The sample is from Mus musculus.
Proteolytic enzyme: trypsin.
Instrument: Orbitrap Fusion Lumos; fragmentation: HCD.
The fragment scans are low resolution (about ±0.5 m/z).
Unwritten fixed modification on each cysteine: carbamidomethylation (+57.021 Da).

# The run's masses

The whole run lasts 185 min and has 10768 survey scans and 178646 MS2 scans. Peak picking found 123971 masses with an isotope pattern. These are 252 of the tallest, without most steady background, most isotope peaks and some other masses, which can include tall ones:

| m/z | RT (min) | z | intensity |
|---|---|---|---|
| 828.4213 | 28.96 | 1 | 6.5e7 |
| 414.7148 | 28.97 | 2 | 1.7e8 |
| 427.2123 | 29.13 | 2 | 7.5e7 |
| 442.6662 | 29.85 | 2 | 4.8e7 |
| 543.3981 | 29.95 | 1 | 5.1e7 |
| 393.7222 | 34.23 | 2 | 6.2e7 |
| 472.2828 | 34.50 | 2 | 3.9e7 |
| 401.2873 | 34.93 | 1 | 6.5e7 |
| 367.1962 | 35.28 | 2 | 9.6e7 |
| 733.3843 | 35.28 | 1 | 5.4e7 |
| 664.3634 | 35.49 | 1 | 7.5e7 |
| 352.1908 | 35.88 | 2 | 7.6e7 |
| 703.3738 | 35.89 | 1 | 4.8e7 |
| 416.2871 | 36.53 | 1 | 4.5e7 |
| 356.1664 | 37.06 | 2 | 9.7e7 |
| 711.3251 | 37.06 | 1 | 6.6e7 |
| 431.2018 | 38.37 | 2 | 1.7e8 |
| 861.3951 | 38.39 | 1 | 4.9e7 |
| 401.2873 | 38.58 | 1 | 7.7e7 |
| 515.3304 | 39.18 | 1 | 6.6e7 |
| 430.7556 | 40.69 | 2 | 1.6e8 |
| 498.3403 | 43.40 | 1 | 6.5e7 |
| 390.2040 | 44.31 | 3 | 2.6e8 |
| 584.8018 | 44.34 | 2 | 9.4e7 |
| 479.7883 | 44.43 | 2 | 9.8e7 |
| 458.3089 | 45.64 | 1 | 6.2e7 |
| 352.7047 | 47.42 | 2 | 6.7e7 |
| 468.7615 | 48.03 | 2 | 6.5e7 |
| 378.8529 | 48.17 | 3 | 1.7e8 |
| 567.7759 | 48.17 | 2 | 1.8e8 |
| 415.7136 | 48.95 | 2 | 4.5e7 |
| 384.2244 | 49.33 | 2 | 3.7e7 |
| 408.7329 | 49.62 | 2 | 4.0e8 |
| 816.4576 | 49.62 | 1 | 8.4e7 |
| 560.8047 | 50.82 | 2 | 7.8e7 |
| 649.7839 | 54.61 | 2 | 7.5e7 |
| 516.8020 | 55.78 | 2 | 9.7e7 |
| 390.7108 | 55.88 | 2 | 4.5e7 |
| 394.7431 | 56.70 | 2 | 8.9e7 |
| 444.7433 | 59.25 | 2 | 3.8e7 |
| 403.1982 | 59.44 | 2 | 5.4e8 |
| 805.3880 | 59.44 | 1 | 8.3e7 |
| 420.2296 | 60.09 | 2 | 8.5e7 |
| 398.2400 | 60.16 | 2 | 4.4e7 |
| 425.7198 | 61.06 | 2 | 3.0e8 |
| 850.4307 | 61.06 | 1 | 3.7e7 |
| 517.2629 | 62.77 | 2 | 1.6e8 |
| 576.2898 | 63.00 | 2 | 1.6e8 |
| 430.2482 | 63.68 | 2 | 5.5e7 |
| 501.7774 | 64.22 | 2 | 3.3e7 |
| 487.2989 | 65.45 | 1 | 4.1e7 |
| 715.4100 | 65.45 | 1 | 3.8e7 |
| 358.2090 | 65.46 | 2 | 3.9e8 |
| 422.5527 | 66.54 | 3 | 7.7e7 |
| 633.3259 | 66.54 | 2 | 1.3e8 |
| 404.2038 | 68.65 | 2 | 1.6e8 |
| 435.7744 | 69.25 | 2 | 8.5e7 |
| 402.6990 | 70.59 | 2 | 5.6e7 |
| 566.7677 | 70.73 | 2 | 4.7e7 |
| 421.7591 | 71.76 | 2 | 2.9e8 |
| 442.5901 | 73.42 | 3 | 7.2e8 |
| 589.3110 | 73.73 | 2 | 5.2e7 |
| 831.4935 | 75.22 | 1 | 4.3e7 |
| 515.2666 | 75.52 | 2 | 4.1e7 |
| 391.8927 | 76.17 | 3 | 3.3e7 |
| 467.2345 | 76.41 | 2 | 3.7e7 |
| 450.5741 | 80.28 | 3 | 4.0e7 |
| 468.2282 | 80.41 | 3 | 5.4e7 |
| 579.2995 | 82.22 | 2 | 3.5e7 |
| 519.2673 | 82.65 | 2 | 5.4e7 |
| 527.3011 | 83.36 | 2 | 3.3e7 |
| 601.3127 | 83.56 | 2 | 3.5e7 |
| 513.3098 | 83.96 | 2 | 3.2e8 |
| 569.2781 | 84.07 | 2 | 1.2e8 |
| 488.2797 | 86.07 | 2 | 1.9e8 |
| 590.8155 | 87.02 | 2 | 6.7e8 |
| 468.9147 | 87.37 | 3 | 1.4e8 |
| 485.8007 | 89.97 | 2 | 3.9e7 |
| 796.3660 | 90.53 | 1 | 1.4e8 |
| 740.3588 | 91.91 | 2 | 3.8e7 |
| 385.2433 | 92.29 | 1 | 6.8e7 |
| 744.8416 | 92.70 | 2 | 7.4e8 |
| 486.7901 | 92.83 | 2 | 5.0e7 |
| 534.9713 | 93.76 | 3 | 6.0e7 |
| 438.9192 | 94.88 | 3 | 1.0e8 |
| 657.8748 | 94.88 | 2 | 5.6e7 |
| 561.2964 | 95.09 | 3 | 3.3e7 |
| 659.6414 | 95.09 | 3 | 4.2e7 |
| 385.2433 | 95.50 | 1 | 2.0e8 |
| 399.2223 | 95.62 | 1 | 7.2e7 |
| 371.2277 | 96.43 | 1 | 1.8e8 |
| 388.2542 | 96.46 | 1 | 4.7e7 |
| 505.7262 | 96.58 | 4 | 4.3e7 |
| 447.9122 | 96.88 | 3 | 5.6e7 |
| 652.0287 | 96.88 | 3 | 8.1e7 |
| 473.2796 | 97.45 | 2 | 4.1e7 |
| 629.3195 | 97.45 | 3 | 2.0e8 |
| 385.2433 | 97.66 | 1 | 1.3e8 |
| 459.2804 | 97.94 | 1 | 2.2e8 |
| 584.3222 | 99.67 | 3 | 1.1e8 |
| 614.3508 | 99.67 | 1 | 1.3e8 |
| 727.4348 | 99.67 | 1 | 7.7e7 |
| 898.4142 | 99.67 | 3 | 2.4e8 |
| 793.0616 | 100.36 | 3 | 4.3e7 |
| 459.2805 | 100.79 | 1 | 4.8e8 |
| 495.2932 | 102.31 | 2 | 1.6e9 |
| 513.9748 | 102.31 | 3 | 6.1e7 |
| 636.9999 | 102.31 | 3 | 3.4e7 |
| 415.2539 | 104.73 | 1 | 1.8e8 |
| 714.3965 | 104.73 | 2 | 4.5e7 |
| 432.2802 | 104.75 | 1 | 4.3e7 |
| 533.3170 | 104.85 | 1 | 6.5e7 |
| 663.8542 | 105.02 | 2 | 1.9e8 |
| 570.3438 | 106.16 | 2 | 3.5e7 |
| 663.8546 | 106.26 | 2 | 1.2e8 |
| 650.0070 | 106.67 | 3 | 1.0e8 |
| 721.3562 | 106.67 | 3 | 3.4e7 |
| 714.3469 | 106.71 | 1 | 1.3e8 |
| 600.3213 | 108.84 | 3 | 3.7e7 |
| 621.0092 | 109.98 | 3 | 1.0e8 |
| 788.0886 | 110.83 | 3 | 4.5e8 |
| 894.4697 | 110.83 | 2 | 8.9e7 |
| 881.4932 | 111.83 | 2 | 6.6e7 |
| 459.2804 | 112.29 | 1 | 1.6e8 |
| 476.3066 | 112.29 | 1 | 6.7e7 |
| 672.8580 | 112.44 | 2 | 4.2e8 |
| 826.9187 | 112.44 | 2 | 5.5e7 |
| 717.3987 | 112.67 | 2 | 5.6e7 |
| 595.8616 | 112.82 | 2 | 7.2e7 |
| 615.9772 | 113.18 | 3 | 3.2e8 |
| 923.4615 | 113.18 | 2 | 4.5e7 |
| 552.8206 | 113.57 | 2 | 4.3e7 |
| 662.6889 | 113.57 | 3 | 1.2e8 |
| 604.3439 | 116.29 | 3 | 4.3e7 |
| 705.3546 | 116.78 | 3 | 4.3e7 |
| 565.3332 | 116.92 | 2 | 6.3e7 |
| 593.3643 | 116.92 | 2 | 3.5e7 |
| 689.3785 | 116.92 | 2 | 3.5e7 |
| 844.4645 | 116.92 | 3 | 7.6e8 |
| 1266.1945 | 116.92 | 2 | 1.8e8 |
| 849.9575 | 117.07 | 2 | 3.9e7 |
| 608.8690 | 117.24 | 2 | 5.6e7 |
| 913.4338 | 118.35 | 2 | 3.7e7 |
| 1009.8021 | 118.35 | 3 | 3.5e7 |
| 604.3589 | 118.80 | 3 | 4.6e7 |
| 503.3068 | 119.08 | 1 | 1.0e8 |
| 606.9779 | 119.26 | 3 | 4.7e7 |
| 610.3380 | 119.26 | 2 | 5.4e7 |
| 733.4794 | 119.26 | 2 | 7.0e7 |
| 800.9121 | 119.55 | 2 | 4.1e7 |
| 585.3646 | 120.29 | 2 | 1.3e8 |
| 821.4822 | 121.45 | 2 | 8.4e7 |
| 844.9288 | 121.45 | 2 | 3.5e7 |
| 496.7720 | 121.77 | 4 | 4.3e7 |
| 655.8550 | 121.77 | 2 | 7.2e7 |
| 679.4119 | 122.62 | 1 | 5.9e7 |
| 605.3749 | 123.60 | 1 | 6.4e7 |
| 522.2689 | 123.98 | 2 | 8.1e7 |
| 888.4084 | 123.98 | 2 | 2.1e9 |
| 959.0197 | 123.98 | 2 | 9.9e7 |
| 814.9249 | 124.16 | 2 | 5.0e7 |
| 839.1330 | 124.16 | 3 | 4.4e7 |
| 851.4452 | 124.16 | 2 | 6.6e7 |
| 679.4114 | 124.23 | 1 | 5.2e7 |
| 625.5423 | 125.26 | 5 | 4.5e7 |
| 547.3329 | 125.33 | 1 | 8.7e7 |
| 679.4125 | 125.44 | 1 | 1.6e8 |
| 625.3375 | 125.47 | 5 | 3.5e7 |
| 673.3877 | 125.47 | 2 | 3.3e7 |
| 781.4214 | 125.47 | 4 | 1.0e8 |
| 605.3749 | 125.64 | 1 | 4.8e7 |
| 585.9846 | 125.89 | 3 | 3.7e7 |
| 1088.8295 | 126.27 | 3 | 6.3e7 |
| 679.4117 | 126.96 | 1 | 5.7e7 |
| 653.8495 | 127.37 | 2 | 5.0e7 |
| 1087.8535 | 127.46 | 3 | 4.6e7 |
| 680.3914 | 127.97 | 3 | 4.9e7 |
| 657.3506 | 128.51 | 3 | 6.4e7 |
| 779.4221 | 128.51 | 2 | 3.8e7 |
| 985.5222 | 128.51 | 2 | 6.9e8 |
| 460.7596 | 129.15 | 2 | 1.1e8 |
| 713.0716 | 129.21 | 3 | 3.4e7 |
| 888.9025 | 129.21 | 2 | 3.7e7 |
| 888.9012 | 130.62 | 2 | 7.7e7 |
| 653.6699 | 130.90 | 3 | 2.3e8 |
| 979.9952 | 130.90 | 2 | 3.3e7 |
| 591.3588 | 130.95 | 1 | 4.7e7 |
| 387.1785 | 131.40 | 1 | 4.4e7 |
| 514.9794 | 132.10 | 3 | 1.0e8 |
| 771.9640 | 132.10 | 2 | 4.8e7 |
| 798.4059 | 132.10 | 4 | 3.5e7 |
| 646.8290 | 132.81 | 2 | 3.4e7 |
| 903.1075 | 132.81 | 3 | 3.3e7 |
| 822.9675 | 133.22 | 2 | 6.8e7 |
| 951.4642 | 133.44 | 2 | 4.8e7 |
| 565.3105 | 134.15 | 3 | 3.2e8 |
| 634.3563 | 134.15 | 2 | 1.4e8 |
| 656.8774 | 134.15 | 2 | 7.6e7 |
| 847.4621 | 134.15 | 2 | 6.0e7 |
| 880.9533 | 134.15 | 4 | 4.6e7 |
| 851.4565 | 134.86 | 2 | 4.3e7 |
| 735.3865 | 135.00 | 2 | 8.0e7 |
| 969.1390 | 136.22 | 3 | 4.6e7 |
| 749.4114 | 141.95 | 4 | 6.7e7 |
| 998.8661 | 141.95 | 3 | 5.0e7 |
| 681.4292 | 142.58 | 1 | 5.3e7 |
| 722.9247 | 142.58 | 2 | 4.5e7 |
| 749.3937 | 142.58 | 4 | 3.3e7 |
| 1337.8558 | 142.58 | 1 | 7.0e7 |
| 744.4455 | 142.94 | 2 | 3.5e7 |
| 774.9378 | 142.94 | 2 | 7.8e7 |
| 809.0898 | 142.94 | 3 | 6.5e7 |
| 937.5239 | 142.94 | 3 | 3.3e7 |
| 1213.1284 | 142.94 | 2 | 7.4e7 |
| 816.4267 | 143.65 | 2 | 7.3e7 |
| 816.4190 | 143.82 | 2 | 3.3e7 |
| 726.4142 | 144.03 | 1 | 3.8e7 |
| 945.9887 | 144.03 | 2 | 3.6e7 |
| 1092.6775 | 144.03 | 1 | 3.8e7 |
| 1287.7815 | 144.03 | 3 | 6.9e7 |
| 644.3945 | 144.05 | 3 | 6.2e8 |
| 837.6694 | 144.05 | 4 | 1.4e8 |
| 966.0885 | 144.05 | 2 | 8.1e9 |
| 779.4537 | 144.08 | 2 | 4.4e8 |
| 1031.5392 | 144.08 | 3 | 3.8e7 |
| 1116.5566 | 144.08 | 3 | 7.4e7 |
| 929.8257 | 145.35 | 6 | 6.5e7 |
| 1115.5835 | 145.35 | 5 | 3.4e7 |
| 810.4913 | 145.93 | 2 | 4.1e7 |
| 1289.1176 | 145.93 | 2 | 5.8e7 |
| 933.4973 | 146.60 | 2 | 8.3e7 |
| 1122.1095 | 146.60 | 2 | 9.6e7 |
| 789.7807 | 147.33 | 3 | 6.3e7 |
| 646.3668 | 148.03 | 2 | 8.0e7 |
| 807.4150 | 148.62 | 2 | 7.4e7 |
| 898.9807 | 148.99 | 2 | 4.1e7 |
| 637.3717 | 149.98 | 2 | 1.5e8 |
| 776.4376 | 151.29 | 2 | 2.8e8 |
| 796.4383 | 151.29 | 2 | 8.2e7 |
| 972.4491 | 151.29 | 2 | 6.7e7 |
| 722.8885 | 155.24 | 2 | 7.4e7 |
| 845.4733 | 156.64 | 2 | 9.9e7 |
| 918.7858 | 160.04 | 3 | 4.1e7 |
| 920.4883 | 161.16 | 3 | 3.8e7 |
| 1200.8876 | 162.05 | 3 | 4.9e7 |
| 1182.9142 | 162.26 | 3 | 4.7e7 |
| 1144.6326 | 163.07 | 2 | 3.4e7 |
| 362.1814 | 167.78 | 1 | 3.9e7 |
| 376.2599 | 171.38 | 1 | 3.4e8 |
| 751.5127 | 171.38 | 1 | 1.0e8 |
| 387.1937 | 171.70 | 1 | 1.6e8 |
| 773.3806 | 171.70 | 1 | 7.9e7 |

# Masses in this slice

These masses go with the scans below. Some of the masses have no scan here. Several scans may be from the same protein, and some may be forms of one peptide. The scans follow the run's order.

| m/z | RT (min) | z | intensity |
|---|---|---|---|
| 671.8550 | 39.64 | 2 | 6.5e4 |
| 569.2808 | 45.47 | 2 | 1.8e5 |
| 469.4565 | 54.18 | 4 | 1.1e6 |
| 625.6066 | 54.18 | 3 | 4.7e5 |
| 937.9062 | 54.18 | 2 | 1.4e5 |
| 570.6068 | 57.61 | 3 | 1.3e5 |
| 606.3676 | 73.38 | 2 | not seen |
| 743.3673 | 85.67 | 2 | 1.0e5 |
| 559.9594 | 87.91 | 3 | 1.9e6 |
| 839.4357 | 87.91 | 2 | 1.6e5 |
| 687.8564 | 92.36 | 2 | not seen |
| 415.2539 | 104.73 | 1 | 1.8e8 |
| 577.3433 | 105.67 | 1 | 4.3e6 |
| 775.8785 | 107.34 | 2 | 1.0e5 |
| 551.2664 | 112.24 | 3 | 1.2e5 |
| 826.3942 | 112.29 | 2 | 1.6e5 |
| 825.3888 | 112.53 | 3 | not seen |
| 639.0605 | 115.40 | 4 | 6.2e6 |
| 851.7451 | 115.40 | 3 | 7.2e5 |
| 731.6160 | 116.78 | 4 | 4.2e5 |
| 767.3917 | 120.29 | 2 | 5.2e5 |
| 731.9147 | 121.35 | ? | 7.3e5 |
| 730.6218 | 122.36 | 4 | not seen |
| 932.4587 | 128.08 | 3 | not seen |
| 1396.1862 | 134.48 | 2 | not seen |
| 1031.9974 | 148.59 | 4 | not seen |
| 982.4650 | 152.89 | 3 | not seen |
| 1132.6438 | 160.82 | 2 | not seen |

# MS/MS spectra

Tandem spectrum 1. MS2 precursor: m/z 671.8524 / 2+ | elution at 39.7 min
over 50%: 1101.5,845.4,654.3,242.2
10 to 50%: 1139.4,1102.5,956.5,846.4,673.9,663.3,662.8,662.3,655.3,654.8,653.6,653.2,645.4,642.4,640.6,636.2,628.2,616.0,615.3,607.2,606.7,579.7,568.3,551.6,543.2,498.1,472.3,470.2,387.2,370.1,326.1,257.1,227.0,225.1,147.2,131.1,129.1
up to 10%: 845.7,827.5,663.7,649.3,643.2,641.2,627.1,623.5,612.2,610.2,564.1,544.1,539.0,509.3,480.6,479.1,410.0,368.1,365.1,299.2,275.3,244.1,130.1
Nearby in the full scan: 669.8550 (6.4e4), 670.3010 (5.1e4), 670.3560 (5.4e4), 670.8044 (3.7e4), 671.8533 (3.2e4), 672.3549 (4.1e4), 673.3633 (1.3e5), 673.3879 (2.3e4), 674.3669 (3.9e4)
Identified fragments: y8 845.4; y11 1101.5; b2 242.2; parent-H2O(2+) 663.3; y12(2+) 615.3; y9-NH3 956.5; y11 13C 1102.5; b5 498.1; b4 370.1; b11 1139.4; y1-H2O 129.1; b2-NH3 225.1; a5 470.2; b3 299.2
Sequences that fit:
1. LQGAQPTGKEEGK [0.99]

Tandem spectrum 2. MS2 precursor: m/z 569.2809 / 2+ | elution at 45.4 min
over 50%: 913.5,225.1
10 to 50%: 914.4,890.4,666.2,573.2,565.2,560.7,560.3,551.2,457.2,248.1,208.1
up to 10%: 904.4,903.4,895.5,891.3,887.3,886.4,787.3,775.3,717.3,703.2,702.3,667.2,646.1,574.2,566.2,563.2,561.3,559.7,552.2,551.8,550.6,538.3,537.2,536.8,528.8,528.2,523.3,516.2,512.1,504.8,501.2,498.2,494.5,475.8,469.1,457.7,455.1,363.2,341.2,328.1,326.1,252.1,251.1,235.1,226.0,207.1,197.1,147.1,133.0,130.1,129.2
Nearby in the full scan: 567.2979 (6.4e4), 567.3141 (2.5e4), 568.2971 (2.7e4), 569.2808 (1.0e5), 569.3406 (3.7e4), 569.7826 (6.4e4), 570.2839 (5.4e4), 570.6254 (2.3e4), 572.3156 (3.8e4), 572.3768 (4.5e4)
Identified fragments: y8 913.5; b2 225.1; y8 13C 914.4; y2 248.1; y5 573.2; b8 890.4; b2-NH3 208.1; parent-H2O(2+) 560.3; b5 565.2; y8(2+) 457.2; y3 363.2; y1-H2O 129.2; a2 197.1; a5 537.2; b5 13C 566.2; b8 13C 891.3; y8-H2O 895.5; y5 13C 574.2; y1 147.1; b7 775.3; b2-H2O 207.1
Sequences that fit:
1. SHPQDPIDTK [0.99]

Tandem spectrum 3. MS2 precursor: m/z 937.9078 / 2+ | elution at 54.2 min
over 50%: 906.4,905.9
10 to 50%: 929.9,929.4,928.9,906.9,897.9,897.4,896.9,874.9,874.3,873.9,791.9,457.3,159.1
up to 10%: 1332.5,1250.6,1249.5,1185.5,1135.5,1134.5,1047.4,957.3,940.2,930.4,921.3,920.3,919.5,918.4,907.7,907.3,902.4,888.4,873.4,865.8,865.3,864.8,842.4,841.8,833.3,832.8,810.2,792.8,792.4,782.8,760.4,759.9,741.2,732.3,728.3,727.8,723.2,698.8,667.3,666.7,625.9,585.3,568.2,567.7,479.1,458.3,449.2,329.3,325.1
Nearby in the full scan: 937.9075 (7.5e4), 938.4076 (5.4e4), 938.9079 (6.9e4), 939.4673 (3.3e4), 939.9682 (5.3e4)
Identified fragments: parent-H2O(2+) 928.9; y4 457.3; y14(2+) 873.9; imm(W) 159.1; y13(2+) 791.9; y8 918.4; y4 13C 458.3; y6 732.3; y10 1134.5; y5 585.3; y11 1249.5; y10 13C 1135.5; y8 13C 919.5; y11 13C 1250.6; b3 479.1; b6-H2O 810.2; b5 741.2; y12(2+) 698.8; y9 1047.4; b5-H2O 723.2; b7 957.3; y10(2+) 567.7
Sequences that fit:
1. EYWM[+15.9949]DSEGEM[+15.9949]KPGRK [0.99]

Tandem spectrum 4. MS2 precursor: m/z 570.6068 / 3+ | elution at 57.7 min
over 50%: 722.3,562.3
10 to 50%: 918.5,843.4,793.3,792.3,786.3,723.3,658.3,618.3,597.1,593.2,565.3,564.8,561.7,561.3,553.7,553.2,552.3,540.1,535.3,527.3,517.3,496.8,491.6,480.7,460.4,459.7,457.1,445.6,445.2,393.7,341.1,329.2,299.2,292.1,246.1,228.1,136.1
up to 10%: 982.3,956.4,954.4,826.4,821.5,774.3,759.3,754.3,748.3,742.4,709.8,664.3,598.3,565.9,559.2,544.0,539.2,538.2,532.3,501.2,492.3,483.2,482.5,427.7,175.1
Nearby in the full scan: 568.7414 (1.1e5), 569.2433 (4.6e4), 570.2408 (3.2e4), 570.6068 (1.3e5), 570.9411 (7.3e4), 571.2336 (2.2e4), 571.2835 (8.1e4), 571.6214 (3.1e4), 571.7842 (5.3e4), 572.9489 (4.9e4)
Identified fragments: y6 722.3; y8(2+) 459.7; y8 918.5; b6 792.3; y6 13C 723.3; imm(Y) 136.1; y5 593.2; b2 292.1; b7(2+) 445.2; b6 13C 793.3; b4 535.3; parent-H2O(3+) 564.8; b4-H2O 517.3; y12(2+) 709.8; b9(2+) 559.2; y7 821.5; b5 664.3
Sequences that fit:
1. YQKDEQPVEGEM[+15.9949]LK [0.99]

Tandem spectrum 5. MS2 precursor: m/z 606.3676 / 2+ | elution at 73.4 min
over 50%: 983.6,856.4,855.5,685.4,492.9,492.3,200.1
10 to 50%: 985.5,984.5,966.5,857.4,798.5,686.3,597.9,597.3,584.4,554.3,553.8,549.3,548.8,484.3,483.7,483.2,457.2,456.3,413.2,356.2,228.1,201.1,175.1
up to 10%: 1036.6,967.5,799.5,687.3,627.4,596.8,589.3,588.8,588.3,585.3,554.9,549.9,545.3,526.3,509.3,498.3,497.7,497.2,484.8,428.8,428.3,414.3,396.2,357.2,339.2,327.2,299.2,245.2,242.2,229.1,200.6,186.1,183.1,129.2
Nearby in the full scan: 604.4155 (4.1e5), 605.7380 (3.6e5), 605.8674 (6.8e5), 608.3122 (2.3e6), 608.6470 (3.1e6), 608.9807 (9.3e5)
Identified fragments: none
Sequences that fit: no peptide assigned

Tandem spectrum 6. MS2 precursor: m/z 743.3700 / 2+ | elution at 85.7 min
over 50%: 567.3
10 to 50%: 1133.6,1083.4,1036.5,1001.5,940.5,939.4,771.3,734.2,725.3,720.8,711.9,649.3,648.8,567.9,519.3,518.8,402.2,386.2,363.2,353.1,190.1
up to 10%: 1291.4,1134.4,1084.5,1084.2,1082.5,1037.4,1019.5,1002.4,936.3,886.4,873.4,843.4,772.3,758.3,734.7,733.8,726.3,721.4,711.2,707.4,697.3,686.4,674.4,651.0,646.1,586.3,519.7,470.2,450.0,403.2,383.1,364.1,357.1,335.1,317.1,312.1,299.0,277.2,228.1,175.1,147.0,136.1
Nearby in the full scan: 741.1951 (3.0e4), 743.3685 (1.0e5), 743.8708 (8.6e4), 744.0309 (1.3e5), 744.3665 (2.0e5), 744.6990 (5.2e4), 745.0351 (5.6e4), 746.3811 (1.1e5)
Identified fragments: y11(2+) 567.3; y10 1036.5; y9 939.4; y7 771.3; y10(2+) 518.8; y11 1133.6; parent-H2O(2+) 734.2; b1 190.1; y12(2+) 648.8; y7(2+) 386.2; y9 13C 940.5; b2 353.1; y10 13C 1037.4; y7 13C 772.3; b3 450.0; y10-NH3 1019.5; imm(Y) 136.1; y11 13C 1134.4; y6 674.4; b2-H2O 335.1; y9(2+) 470.2; y2 312.1; b6-H2O 697.3; y1 175.1
Sequences that fit:
1. [+42.0106]-M[+15.9949]YPPPAPPPAPHR [0.99]

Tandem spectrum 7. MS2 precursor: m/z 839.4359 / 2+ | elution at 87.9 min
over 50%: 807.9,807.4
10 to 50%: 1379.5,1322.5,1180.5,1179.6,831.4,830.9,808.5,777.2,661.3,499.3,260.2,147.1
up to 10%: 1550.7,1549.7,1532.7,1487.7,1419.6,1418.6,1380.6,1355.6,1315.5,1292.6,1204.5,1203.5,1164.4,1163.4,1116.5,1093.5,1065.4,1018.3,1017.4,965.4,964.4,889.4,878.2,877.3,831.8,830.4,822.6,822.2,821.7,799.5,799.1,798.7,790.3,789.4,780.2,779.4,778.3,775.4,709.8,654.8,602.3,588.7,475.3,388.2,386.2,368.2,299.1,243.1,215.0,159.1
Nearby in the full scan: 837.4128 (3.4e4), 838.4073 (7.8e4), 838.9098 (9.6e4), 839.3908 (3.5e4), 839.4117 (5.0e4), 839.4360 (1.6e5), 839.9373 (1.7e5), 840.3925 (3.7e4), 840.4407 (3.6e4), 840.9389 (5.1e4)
Identified fragments: parent-H2O(2+) 830.9; parent-NH3(2+) 831.4; y1 147.1; y5 661.3; y2 260.2; y9 1179.6; b5 499.3; y11 1379.5; y4 475.3; b9 1017.4; b3 299.1; y3 388.2; y6 789.4; y11 13C 1380.6; b9 13C 1018.3; b10 1203.5; imm(W) 159.1; b12 1418.6; y10 1292.6; b12(2+) 709.8; y2-NH3 243.1; b8 889.4; b4-H2O 368.2; y13(2+) 775.4; y8 1065.4; b10 13C 1204.5; b4 386.2; y13-NH3 1532.7; y13 1549.7; b10(2+) 602.3; y13 13C 1550.7
Sequences that fit:
1. KGISLNM[+15.9949]EQWSQLK [0.99]

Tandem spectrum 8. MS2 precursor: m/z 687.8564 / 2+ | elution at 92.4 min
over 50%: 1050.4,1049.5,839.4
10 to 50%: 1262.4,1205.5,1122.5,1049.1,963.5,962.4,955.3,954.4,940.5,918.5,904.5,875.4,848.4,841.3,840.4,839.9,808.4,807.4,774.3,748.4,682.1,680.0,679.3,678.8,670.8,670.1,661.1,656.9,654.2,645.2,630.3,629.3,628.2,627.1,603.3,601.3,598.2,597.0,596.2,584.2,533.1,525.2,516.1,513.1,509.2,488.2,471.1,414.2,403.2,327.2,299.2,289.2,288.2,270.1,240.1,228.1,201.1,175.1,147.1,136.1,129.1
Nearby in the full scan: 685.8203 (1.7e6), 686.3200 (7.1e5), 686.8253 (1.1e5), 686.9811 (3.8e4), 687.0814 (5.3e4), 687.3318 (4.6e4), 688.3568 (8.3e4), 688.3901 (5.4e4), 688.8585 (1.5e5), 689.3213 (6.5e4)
Identified fragments: none
Sequences that fit: unidentified

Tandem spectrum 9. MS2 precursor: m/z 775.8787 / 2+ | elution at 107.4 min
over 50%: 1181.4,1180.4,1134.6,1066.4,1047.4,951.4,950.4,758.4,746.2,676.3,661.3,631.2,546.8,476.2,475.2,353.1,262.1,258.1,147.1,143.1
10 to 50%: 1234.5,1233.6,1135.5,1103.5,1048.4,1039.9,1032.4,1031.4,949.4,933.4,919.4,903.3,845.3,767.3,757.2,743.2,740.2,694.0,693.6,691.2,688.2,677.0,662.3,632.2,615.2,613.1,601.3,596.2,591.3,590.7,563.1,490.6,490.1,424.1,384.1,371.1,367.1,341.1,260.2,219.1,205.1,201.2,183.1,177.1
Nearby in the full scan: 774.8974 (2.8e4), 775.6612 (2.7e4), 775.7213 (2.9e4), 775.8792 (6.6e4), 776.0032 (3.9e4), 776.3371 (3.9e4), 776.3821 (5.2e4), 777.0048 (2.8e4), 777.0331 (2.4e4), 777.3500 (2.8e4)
Identified fragments: y9 1180.4; y4 476.2; b3 258.1; y1 147.1; y8 1066.4; y9 13C 1181.4; b4-H2O 353.1; a2 143.1; y9(2+) 590.7; y7 919.4; y2 260.2; b4 371.1
Sequences that fit:
1. GISLNM[+15.9949]EQWSQ[+0.9840]LK [0.60]
2. GISLNM[+15.9949]EQ[+0.9840]WSQLK [0.35]
The fragments leave the site open.

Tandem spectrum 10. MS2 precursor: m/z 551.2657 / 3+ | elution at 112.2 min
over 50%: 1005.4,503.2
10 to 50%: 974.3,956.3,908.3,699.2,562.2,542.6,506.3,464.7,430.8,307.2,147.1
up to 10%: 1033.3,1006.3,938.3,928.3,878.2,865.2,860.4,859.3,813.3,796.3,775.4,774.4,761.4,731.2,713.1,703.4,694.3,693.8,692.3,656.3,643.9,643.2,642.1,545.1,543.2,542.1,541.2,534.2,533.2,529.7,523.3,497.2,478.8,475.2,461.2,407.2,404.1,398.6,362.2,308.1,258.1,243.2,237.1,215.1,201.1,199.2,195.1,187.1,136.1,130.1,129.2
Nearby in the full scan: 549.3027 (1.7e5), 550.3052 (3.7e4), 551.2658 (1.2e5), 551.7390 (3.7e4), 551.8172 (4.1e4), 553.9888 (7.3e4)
Identified fragments: b8-H2O(2+) 430.8; y1 147.1; y1-NH3 130.1; b8-H2O 860.4; y1-H2O or y2-H2O(2+) 129.2; y7 774.4; b10(2+) 533.2; y8(2+) 461.2; y6 703.4; b7 731.2; y3 362.2; y7 13C 775.4; b8 878.2; y2-NH3 258.1; b6-H2O 656.3
Sequences that fit:
1. ESAEQEGFADILSQK [0.90]

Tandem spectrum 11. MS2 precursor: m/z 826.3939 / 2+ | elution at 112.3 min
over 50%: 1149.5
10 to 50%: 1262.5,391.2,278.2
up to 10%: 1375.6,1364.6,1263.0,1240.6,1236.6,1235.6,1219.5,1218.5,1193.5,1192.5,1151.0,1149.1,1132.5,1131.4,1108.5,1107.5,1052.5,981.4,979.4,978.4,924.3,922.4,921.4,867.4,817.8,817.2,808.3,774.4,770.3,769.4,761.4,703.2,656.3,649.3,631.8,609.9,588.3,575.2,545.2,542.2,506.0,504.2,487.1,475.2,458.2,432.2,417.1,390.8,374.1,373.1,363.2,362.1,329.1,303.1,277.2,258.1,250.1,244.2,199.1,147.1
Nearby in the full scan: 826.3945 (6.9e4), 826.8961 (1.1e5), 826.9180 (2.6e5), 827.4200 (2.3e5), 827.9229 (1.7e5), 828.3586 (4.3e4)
Identified fragments: a12 1262.5; y9 978.4; y10 1107.5; y7 774.4; y3 362.1; y9 13C 979.4; y4 475.2; y5 588.3
Sequences that fit:
1. ESAEQEGFADILSQK [0.90]

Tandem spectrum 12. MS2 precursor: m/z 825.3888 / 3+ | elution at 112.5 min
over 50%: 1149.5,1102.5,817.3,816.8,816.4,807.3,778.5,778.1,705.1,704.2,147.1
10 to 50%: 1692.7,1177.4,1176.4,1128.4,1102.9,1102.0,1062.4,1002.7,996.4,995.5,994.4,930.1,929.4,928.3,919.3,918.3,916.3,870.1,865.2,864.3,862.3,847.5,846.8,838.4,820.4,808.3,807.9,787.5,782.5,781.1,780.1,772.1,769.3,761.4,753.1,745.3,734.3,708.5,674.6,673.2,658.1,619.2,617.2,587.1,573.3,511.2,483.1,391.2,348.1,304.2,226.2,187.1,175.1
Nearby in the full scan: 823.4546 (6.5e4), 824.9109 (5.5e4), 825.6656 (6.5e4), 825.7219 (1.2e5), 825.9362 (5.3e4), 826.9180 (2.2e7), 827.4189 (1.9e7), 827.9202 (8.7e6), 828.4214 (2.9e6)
Identified fragments: y6 704.2; b13(2+) 778.5; y18(2+) 1102.5; y6 13C 705.1; y8 918.3; b14-H2O(2+) 820.4; y14(2+) 846.8; y15(2+) 928.3; y14 1692.7; y14-NH3(2+) or y14-H2O(2+) 838.4; y10 1176.4; y2 304.2; y5 617.2; y1 175.1; y8 13C 919.3; y12(2+) 734.3; b6 619.2; b7 782.5
Sequences that fit:
1. SAIPSYYPQQYEETLSNQAER [0.99]

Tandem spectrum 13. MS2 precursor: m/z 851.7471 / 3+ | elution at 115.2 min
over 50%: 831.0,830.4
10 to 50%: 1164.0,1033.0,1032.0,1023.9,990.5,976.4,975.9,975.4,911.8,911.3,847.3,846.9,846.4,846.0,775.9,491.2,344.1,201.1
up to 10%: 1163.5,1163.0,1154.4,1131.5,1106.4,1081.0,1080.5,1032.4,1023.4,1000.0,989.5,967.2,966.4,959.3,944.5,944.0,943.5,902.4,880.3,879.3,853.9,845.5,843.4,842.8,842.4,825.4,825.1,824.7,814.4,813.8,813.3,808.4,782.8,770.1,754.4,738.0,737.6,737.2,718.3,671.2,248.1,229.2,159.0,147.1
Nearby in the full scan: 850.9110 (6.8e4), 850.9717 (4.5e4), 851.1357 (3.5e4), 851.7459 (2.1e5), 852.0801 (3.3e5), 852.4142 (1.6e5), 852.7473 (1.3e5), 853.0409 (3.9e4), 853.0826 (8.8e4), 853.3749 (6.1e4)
Identified fragments: y18(3+) 775.9; a2 201.1; y15(2+) 975.9; b3 344.1; y14(2+) 911.3; parent-H2O(3+) 846.0; y16(2+) 1032.0; b4 491.2; b8 990.5; y18(2+) 1163.5; b17(2+) 1080.5; y17(3+) 737.6; y15-H2O(2+) 966.4; b2 229.2; y1 147.1; b7-H2O 843.4; y7 879.3; y2 248.1; y14-H2O(2+) 902.4
Sequences that fit:
1. DIDFLKEEEHDRFLEEIM[+15.9949]TK [0.99]

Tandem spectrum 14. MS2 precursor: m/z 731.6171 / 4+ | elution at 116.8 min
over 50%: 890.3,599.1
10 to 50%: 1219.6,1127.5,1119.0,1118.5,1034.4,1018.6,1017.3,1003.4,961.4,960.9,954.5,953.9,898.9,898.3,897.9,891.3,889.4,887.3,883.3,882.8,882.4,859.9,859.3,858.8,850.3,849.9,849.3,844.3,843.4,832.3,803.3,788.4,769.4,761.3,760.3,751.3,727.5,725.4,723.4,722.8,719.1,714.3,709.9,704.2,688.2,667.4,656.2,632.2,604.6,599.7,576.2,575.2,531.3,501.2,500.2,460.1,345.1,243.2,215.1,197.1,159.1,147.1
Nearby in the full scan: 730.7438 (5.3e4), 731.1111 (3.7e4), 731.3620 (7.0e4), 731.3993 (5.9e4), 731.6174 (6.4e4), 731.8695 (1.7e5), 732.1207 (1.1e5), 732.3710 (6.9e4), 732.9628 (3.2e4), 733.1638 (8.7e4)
Identified fragments: y8 890.3; y5 575.2; y8 13C 891.3; b9 or b17(2+) 1017.3; y15(2+) 858.8; b16(2+) 961.4; y6 688.2; y7 803.3; y3 345.1; b8 889.4; y4 460.1; b7 760.3; b19(2+) 1118.5; y5 13C 576.2; y9 1003.4; y16(2+) 953.9; b14(2+) 832.3; y13(2+) 751.3
Sequences that fit:
1. KGISLNM[+15.9949]EQW[+3.9949]SQLKEQISDIDDAVR [0.90]

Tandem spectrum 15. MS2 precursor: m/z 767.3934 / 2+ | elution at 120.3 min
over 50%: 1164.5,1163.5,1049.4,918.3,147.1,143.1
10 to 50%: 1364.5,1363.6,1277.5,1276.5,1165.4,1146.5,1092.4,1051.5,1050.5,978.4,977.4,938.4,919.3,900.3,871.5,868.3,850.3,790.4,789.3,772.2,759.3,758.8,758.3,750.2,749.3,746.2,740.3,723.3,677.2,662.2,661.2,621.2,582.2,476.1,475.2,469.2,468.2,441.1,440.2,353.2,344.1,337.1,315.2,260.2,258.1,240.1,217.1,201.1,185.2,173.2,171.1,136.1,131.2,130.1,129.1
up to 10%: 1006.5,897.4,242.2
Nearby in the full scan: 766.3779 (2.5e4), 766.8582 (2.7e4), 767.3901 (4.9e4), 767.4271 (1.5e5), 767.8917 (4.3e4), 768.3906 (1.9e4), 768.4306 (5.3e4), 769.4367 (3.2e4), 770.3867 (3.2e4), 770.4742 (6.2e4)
Relative to scan 7, the neutral mass is about 144.08 Da lighter. Shared peaks include that scan's y1, y2, y4, y5 and y6.
Identified fragments: y1 147.1; y9 1163.5; y8 1049.4; y9 13C 1164.5; y7 918.3; a2 143.1; b3 258.1; y5 661.2; y8 13C 1050.5; y4 475.2; y7 13C 919.3; y6 789.3; y11 1363.6; y11 13C 1364.5; b2 171.1; b3-H2O 240.1; y2 260.2; y6 13C 790.4; b5-NH3 468.2; y5 13C 662.2; b4-H2O 353.2; y1-H2O 129.1; y10 1276.5; y4 13C 476.1; parent-H2O(2+) 758.3; y7-H2O 900.3; b10 1146.5; y10 13C 1277.5; y9(2+) 582.2; y2-H2O 242.2
Sequences that fit:
1. GISLNMEQWSQLK [0.99]

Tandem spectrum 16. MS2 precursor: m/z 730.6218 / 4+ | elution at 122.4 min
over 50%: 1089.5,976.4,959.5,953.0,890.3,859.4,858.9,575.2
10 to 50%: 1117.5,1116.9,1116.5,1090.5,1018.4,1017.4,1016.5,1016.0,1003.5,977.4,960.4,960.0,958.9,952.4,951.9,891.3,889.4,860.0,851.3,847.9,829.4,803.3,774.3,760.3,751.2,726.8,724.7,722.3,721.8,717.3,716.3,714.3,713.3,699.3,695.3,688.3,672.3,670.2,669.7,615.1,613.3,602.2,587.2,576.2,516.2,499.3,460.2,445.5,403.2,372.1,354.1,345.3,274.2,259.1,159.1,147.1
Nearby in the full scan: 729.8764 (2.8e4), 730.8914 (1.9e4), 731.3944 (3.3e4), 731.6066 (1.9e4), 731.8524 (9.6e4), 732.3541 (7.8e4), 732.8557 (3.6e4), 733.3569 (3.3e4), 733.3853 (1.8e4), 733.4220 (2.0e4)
Relative to scan 14, the neutral mass is about 3.98 Da lighter. The peaks in common include that scan's y4, y5, y6, y7, y8, y9, y13(2+) and y15(2+). Moved by the same mass, divided by the ion's charge: that scan's b16(2+) to 959.5, b19(2+) to 1116.9, y16(2+) to 952.4.
Identified fragments: y8 890.3; y5 575.2; b16(2+) 959.5; y15(2+) 858.9; y16(2+) 952.4; b9 1017.4; y8 13C 891.3; y7 803.3; y6 688.3; b19(2+) 1116.9; imm(W) 159.1; y4 460.2; b6 613.3; y5 13C 576.2; b5 499.3; y9 1003.5; b7 760.3; b8 889.4; b10(2+) 602.2; y13(2+) 751.2; y17(2+) 1016.5; b9 13C 1018.4; y3 345.3; y12(2+) 695.3; y2 274.2
Sequences that fit:
1. KGISLNM[+15.9949]EQWSQLKEQISDIDDAVR [0.99]

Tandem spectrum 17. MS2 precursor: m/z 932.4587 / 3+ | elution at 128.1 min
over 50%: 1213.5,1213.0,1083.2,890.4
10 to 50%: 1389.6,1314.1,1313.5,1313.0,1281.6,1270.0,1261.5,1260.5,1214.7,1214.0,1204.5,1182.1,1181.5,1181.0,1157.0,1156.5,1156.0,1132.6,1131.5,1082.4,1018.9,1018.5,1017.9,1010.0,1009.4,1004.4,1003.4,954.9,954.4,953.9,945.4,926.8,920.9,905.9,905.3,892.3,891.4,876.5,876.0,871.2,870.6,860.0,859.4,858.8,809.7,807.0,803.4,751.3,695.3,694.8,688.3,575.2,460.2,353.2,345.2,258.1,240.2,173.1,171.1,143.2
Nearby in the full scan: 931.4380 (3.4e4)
Compared with scan 14, the neutral mass is about 128.09 Da lighter. Recurring here: scan 14's y4, y5, y6, y7, y8, y9, y13(2+) and y16(2+).
Identified fragments: y8 890.4; y20(2+) 1213.5; y8 13C 891.4; y9 1003.4; y22(2+) 1313.5; b3 258.1; y18(2+) 1082.4; y19(2+) 1156.5; y11 1260.5; y7 803.4; y12(2+) 694.8; y17(2+) 1017.9; y6 688.3; y11 13C 1261.5; y15(2+) 859.4; y10 1131.5; b2 171.1; y16(2+) 954.4; y9 13C 1004.4; y3 345.2; b4-H2O 353.2; y3(2+) 173.1; y13(2+) 751.3; y5 575.2; y10 13C 1132.6; y4 460.2; y22(3+) 876.0; b12-H2O 1389.6; y21(2+) 1270.0
Sequences that fit:
1. GISLNM[+15.9949]EQW[+3.9949]SQLKEQISDIDDAVR [0.90]

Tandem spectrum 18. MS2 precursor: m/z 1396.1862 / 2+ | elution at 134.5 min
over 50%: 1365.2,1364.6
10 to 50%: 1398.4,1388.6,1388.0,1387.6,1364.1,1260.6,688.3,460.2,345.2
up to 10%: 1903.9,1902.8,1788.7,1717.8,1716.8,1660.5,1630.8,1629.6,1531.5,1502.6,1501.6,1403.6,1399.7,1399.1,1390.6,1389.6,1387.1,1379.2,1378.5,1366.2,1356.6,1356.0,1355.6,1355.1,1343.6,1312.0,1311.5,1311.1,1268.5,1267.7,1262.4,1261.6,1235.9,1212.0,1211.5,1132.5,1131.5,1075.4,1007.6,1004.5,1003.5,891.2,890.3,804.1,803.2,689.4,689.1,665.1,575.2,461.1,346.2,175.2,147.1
Relative to scan 17, the neutral mass is about 4.00 Da lighter. Recurring here: that scan's y4, y5, y6, y7, y8, y9, y10 and y11. Shifted by that mass, divided by the ion's charge: scan 17's y22(2+) to 1311.1.
Identified fragments: parent-NH3(2+) 1388.0; y12 1388.6; y4 460.2; y6 688.3; y11 1260.6; y3 345.2; y12 13C 1389.6; y8 890.3; y10 1131.5; y11 13C 1261.6; parent-H2O(2+) 1387.1; y16 13C 1903.9; y22(2+) 1311.1; y15 1716.8; y1 175.2; y15 13C 1717.8; y9 1003.5; y16 1902.8; y8 13C 891.2; b12 1403.6; y5 575.2; y4 13C 461.1; y13 13C 1502.6; y10 13C 1132.5; y13 1501.6; y7 803.2; b9 1075.4; y14 13C 1630.8; y9 13C 1004.5; y14 1629.6; y6 13C 689.1
Sequences that fit:
1. GISLNM[+15.9949]EQWSQLKEQISDIDDAVR [0.99]

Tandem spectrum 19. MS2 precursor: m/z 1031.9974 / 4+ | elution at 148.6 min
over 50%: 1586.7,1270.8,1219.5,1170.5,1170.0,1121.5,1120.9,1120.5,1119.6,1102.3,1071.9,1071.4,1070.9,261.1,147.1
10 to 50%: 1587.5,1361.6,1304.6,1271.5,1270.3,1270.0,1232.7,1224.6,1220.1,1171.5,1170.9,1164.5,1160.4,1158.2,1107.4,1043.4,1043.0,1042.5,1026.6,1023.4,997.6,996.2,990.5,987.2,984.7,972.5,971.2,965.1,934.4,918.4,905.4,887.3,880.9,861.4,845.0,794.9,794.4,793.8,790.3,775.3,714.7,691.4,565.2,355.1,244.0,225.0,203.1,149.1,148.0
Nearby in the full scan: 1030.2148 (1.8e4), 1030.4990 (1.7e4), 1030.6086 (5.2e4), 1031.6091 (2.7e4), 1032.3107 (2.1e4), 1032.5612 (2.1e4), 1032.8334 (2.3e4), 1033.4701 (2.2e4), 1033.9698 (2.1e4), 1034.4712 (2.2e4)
Against scan 2, the neutral mass is about 2987.41 Da heavier. Recurring here: scan 2's b2, b5, b7 and y1.
Identified fragments: y1 147.1; b20(2+) 1120.9; y14 1586.7; b22(2+) 1219.5; y10 or b10 1119.6; b19(2+) or y20(2+) 1070.9; b21(2+) 1170.0; y2 261.1; y11 1232.7; y9 990.5; b23(2+) 1270.3; y6 691.4; b5 565.2; y7 790.3; b2 225.0; b18(2+) 1042.5; y8 861.4; b19(3+) 714.7; b7 775.3
Sequences that fit:
1. SHPQDPIDTKDFEQECGVGVVVTPEQIEEAVESTINK [0.90]

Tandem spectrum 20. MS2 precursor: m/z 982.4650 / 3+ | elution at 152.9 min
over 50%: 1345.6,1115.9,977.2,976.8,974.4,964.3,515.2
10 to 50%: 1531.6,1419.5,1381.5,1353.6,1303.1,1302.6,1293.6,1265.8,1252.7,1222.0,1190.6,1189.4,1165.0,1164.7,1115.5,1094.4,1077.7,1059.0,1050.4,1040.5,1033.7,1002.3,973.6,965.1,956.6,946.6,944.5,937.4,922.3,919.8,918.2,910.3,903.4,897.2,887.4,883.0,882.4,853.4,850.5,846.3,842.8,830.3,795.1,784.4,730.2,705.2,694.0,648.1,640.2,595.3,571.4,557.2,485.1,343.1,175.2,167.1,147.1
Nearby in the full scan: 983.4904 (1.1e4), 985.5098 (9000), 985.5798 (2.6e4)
Identified fragments: y4 515.2; parent-H2O(3+) 976.8; y23(2+) 1345.6; y8 974.4; y18(2+) 1059.0; y10 1189.4; y11 1302.6; b8 or y14(2+) 830.3; y1 175.2; y16(2+) 944.5; y6 730.2; y24(2+) 1381.5; y10(2+) 595.3; y10 13C 1190.6; y21(2+) 1222.0; b2-H2O 167.1; y15(2+) 887.4; y20(2+) 1165.0; b4 343.1; y19(2+) 1115.5; y17(2+) 1002.3; b5-H2O 485.1; b17(2+) 922.3
Sequences that fit:
1. PSASCDVLLDDIEDIISQEDSKPQDR [0.99]

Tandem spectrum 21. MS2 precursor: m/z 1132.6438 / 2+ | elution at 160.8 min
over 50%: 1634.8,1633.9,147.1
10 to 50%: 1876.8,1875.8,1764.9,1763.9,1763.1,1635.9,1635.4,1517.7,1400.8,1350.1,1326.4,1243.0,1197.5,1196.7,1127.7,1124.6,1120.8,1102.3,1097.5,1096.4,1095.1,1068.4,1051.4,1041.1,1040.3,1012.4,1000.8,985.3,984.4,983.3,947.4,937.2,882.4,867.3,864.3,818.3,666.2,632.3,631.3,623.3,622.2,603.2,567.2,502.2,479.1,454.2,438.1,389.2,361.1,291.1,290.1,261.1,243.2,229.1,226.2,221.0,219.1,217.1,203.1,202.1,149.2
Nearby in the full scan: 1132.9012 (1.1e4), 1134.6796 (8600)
Identified fragments: y15 1633.9; b3 290.1; b4 389.2; b6 631.3; a4 361.1; y6 622.2; y10 1097.5; y11 1196.7; b2 219.1; a6 603.2; y17 1875.8; y9 984.4; y11 13C 1197.5; y4 454.2; b5 502.2; y2 229.1; b10 1068.4; b6 13C 632.3; y9 13C 985.3; b10-NH3 1051.4; y16 1763.1
Sequences that fit:
1. AM[+15.9949]AVLEPLQVVITNFPAPKPL [0.99]

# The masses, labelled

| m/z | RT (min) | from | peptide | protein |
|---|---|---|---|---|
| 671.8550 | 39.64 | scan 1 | LQGAQPTGKEEGK | Mageb6b2 |
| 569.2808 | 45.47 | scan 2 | SHPQDPIDTK | Qars1 |
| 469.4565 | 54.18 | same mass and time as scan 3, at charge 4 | EYWM[+15.9949]DSEGEM[+15.9949]KPGRK | Sub1 |
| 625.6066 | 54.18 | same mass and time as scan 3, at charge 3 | EYWM[+15.9949]DSEGEM[+15.9949]KPGRK | Sub1 |
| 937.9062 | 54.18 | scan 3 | EYWM[+15.9949]DSEGEM[+15.9949]KPGRK | Sub1 |
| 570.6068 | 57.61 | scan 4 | YQKDEQPVEGEM[+15.9949]LK | Mageb6b2 |
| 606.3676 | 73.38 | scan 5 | unassigned | - |
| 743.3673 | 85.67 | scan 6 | [+42.0106]-M[+15.9949]YPPPAPPPAPHR | Man1b1 |
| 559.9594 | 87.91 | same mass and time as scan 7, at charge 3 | KGISLNM[+15.9949]EQWSQLK | Sub1 |
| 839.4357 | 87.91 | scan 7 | KGISLNM[+15.9949]EQWSQLK | Sub1 |
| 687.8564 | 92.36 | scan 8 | unassigned | - |
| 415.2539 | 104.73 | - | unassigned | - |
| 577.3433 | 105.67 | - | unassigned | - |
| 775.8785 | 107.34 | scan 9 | GISLNM[+15.9949]EQWSQ[+0.9840]LK (site uncertain) | Sub1 |
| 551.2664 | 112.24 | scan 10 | ESAEQEGFADILSQK | Man1b1 |
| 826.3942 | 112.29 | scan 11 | ESAEQEGFADILSQK | Man1b1 |
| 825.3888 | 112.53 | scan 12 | SAIPSYYPQQYEETLSNQAER | Mageb6b2 |
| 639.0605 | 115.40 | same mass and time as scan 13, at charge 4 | DIDFLKEEEHDRFLEEIM[+15.9949]TK | Impdh2 |
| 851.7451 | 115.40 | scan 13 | DIDFLKEEEHDRFLEEIM[+15.9949]TK | Impdh2 |
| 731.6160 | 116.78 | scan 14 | KGISLNM[+15.9949]EQW[+3.9949]SQLKEQISDIDDAVR | Sub1 |
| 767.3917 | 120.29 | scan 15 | GISLNMEQWSQLK | Sub1 |
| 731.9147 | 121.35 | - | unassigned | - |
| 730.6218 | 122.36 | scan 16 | KGISLNM[+15.9949]EQWSQLKEQISDIDDAVR | Sub1 |
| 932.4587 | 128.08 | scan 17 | GISLNM[+15.9949]EQW[+3.9949]SQLKEQISDIDDAVR | Sub1 |
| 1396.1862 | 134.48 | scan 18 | GISLNM[+15.9949]EQWSQLKEQISDIDDAVR | Sub1 |
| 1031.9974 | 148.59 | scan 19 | SHPQDPIDTKDFEQECGVGVVVTPEQIEEAVESTINK | Qars1 |
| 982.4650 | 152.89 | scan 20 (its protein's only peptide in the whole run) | PSASCDVLLDDIEDIISQEDSKPQDR | Cdkal1 (rests on one peptide) |
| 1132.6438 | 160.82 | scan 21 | AM[+15.9949]AVLEPLQVVITNFPAPKPL | Qars1 |

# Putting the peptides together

- Scans 1, 4 and 12: 3 peptides of MAGE family member B6B1 (Mageb6b2, A2AHM1). These scans cover residues 25-37, 126-139 and 297-317 of its 344 residues.
- Scans 2, 19 and 21: 3 peptides of Glutamine--tRNA ligase (Qars1, Q8BML9). These scans cover residues 96-132 and 568-588 of its 775 residues.
- Scans 3, 7, 9, 14, 15, 16, 17 and 18: 5 peptides of Activated RNA polymerase II transcriptional coactivator p15 (Sub1, P11031). These scans cover residues 87-125 of its 127 residues.
- Scans 6, 10 and 11: 2 peptides of Endoplasmic reticulum mannosyl-oligosaccharide 1,2-alpha-mannosidase (Man1b1, A2AJ15). These scans cover residues 1-13 and 101-115 of its 658 residues.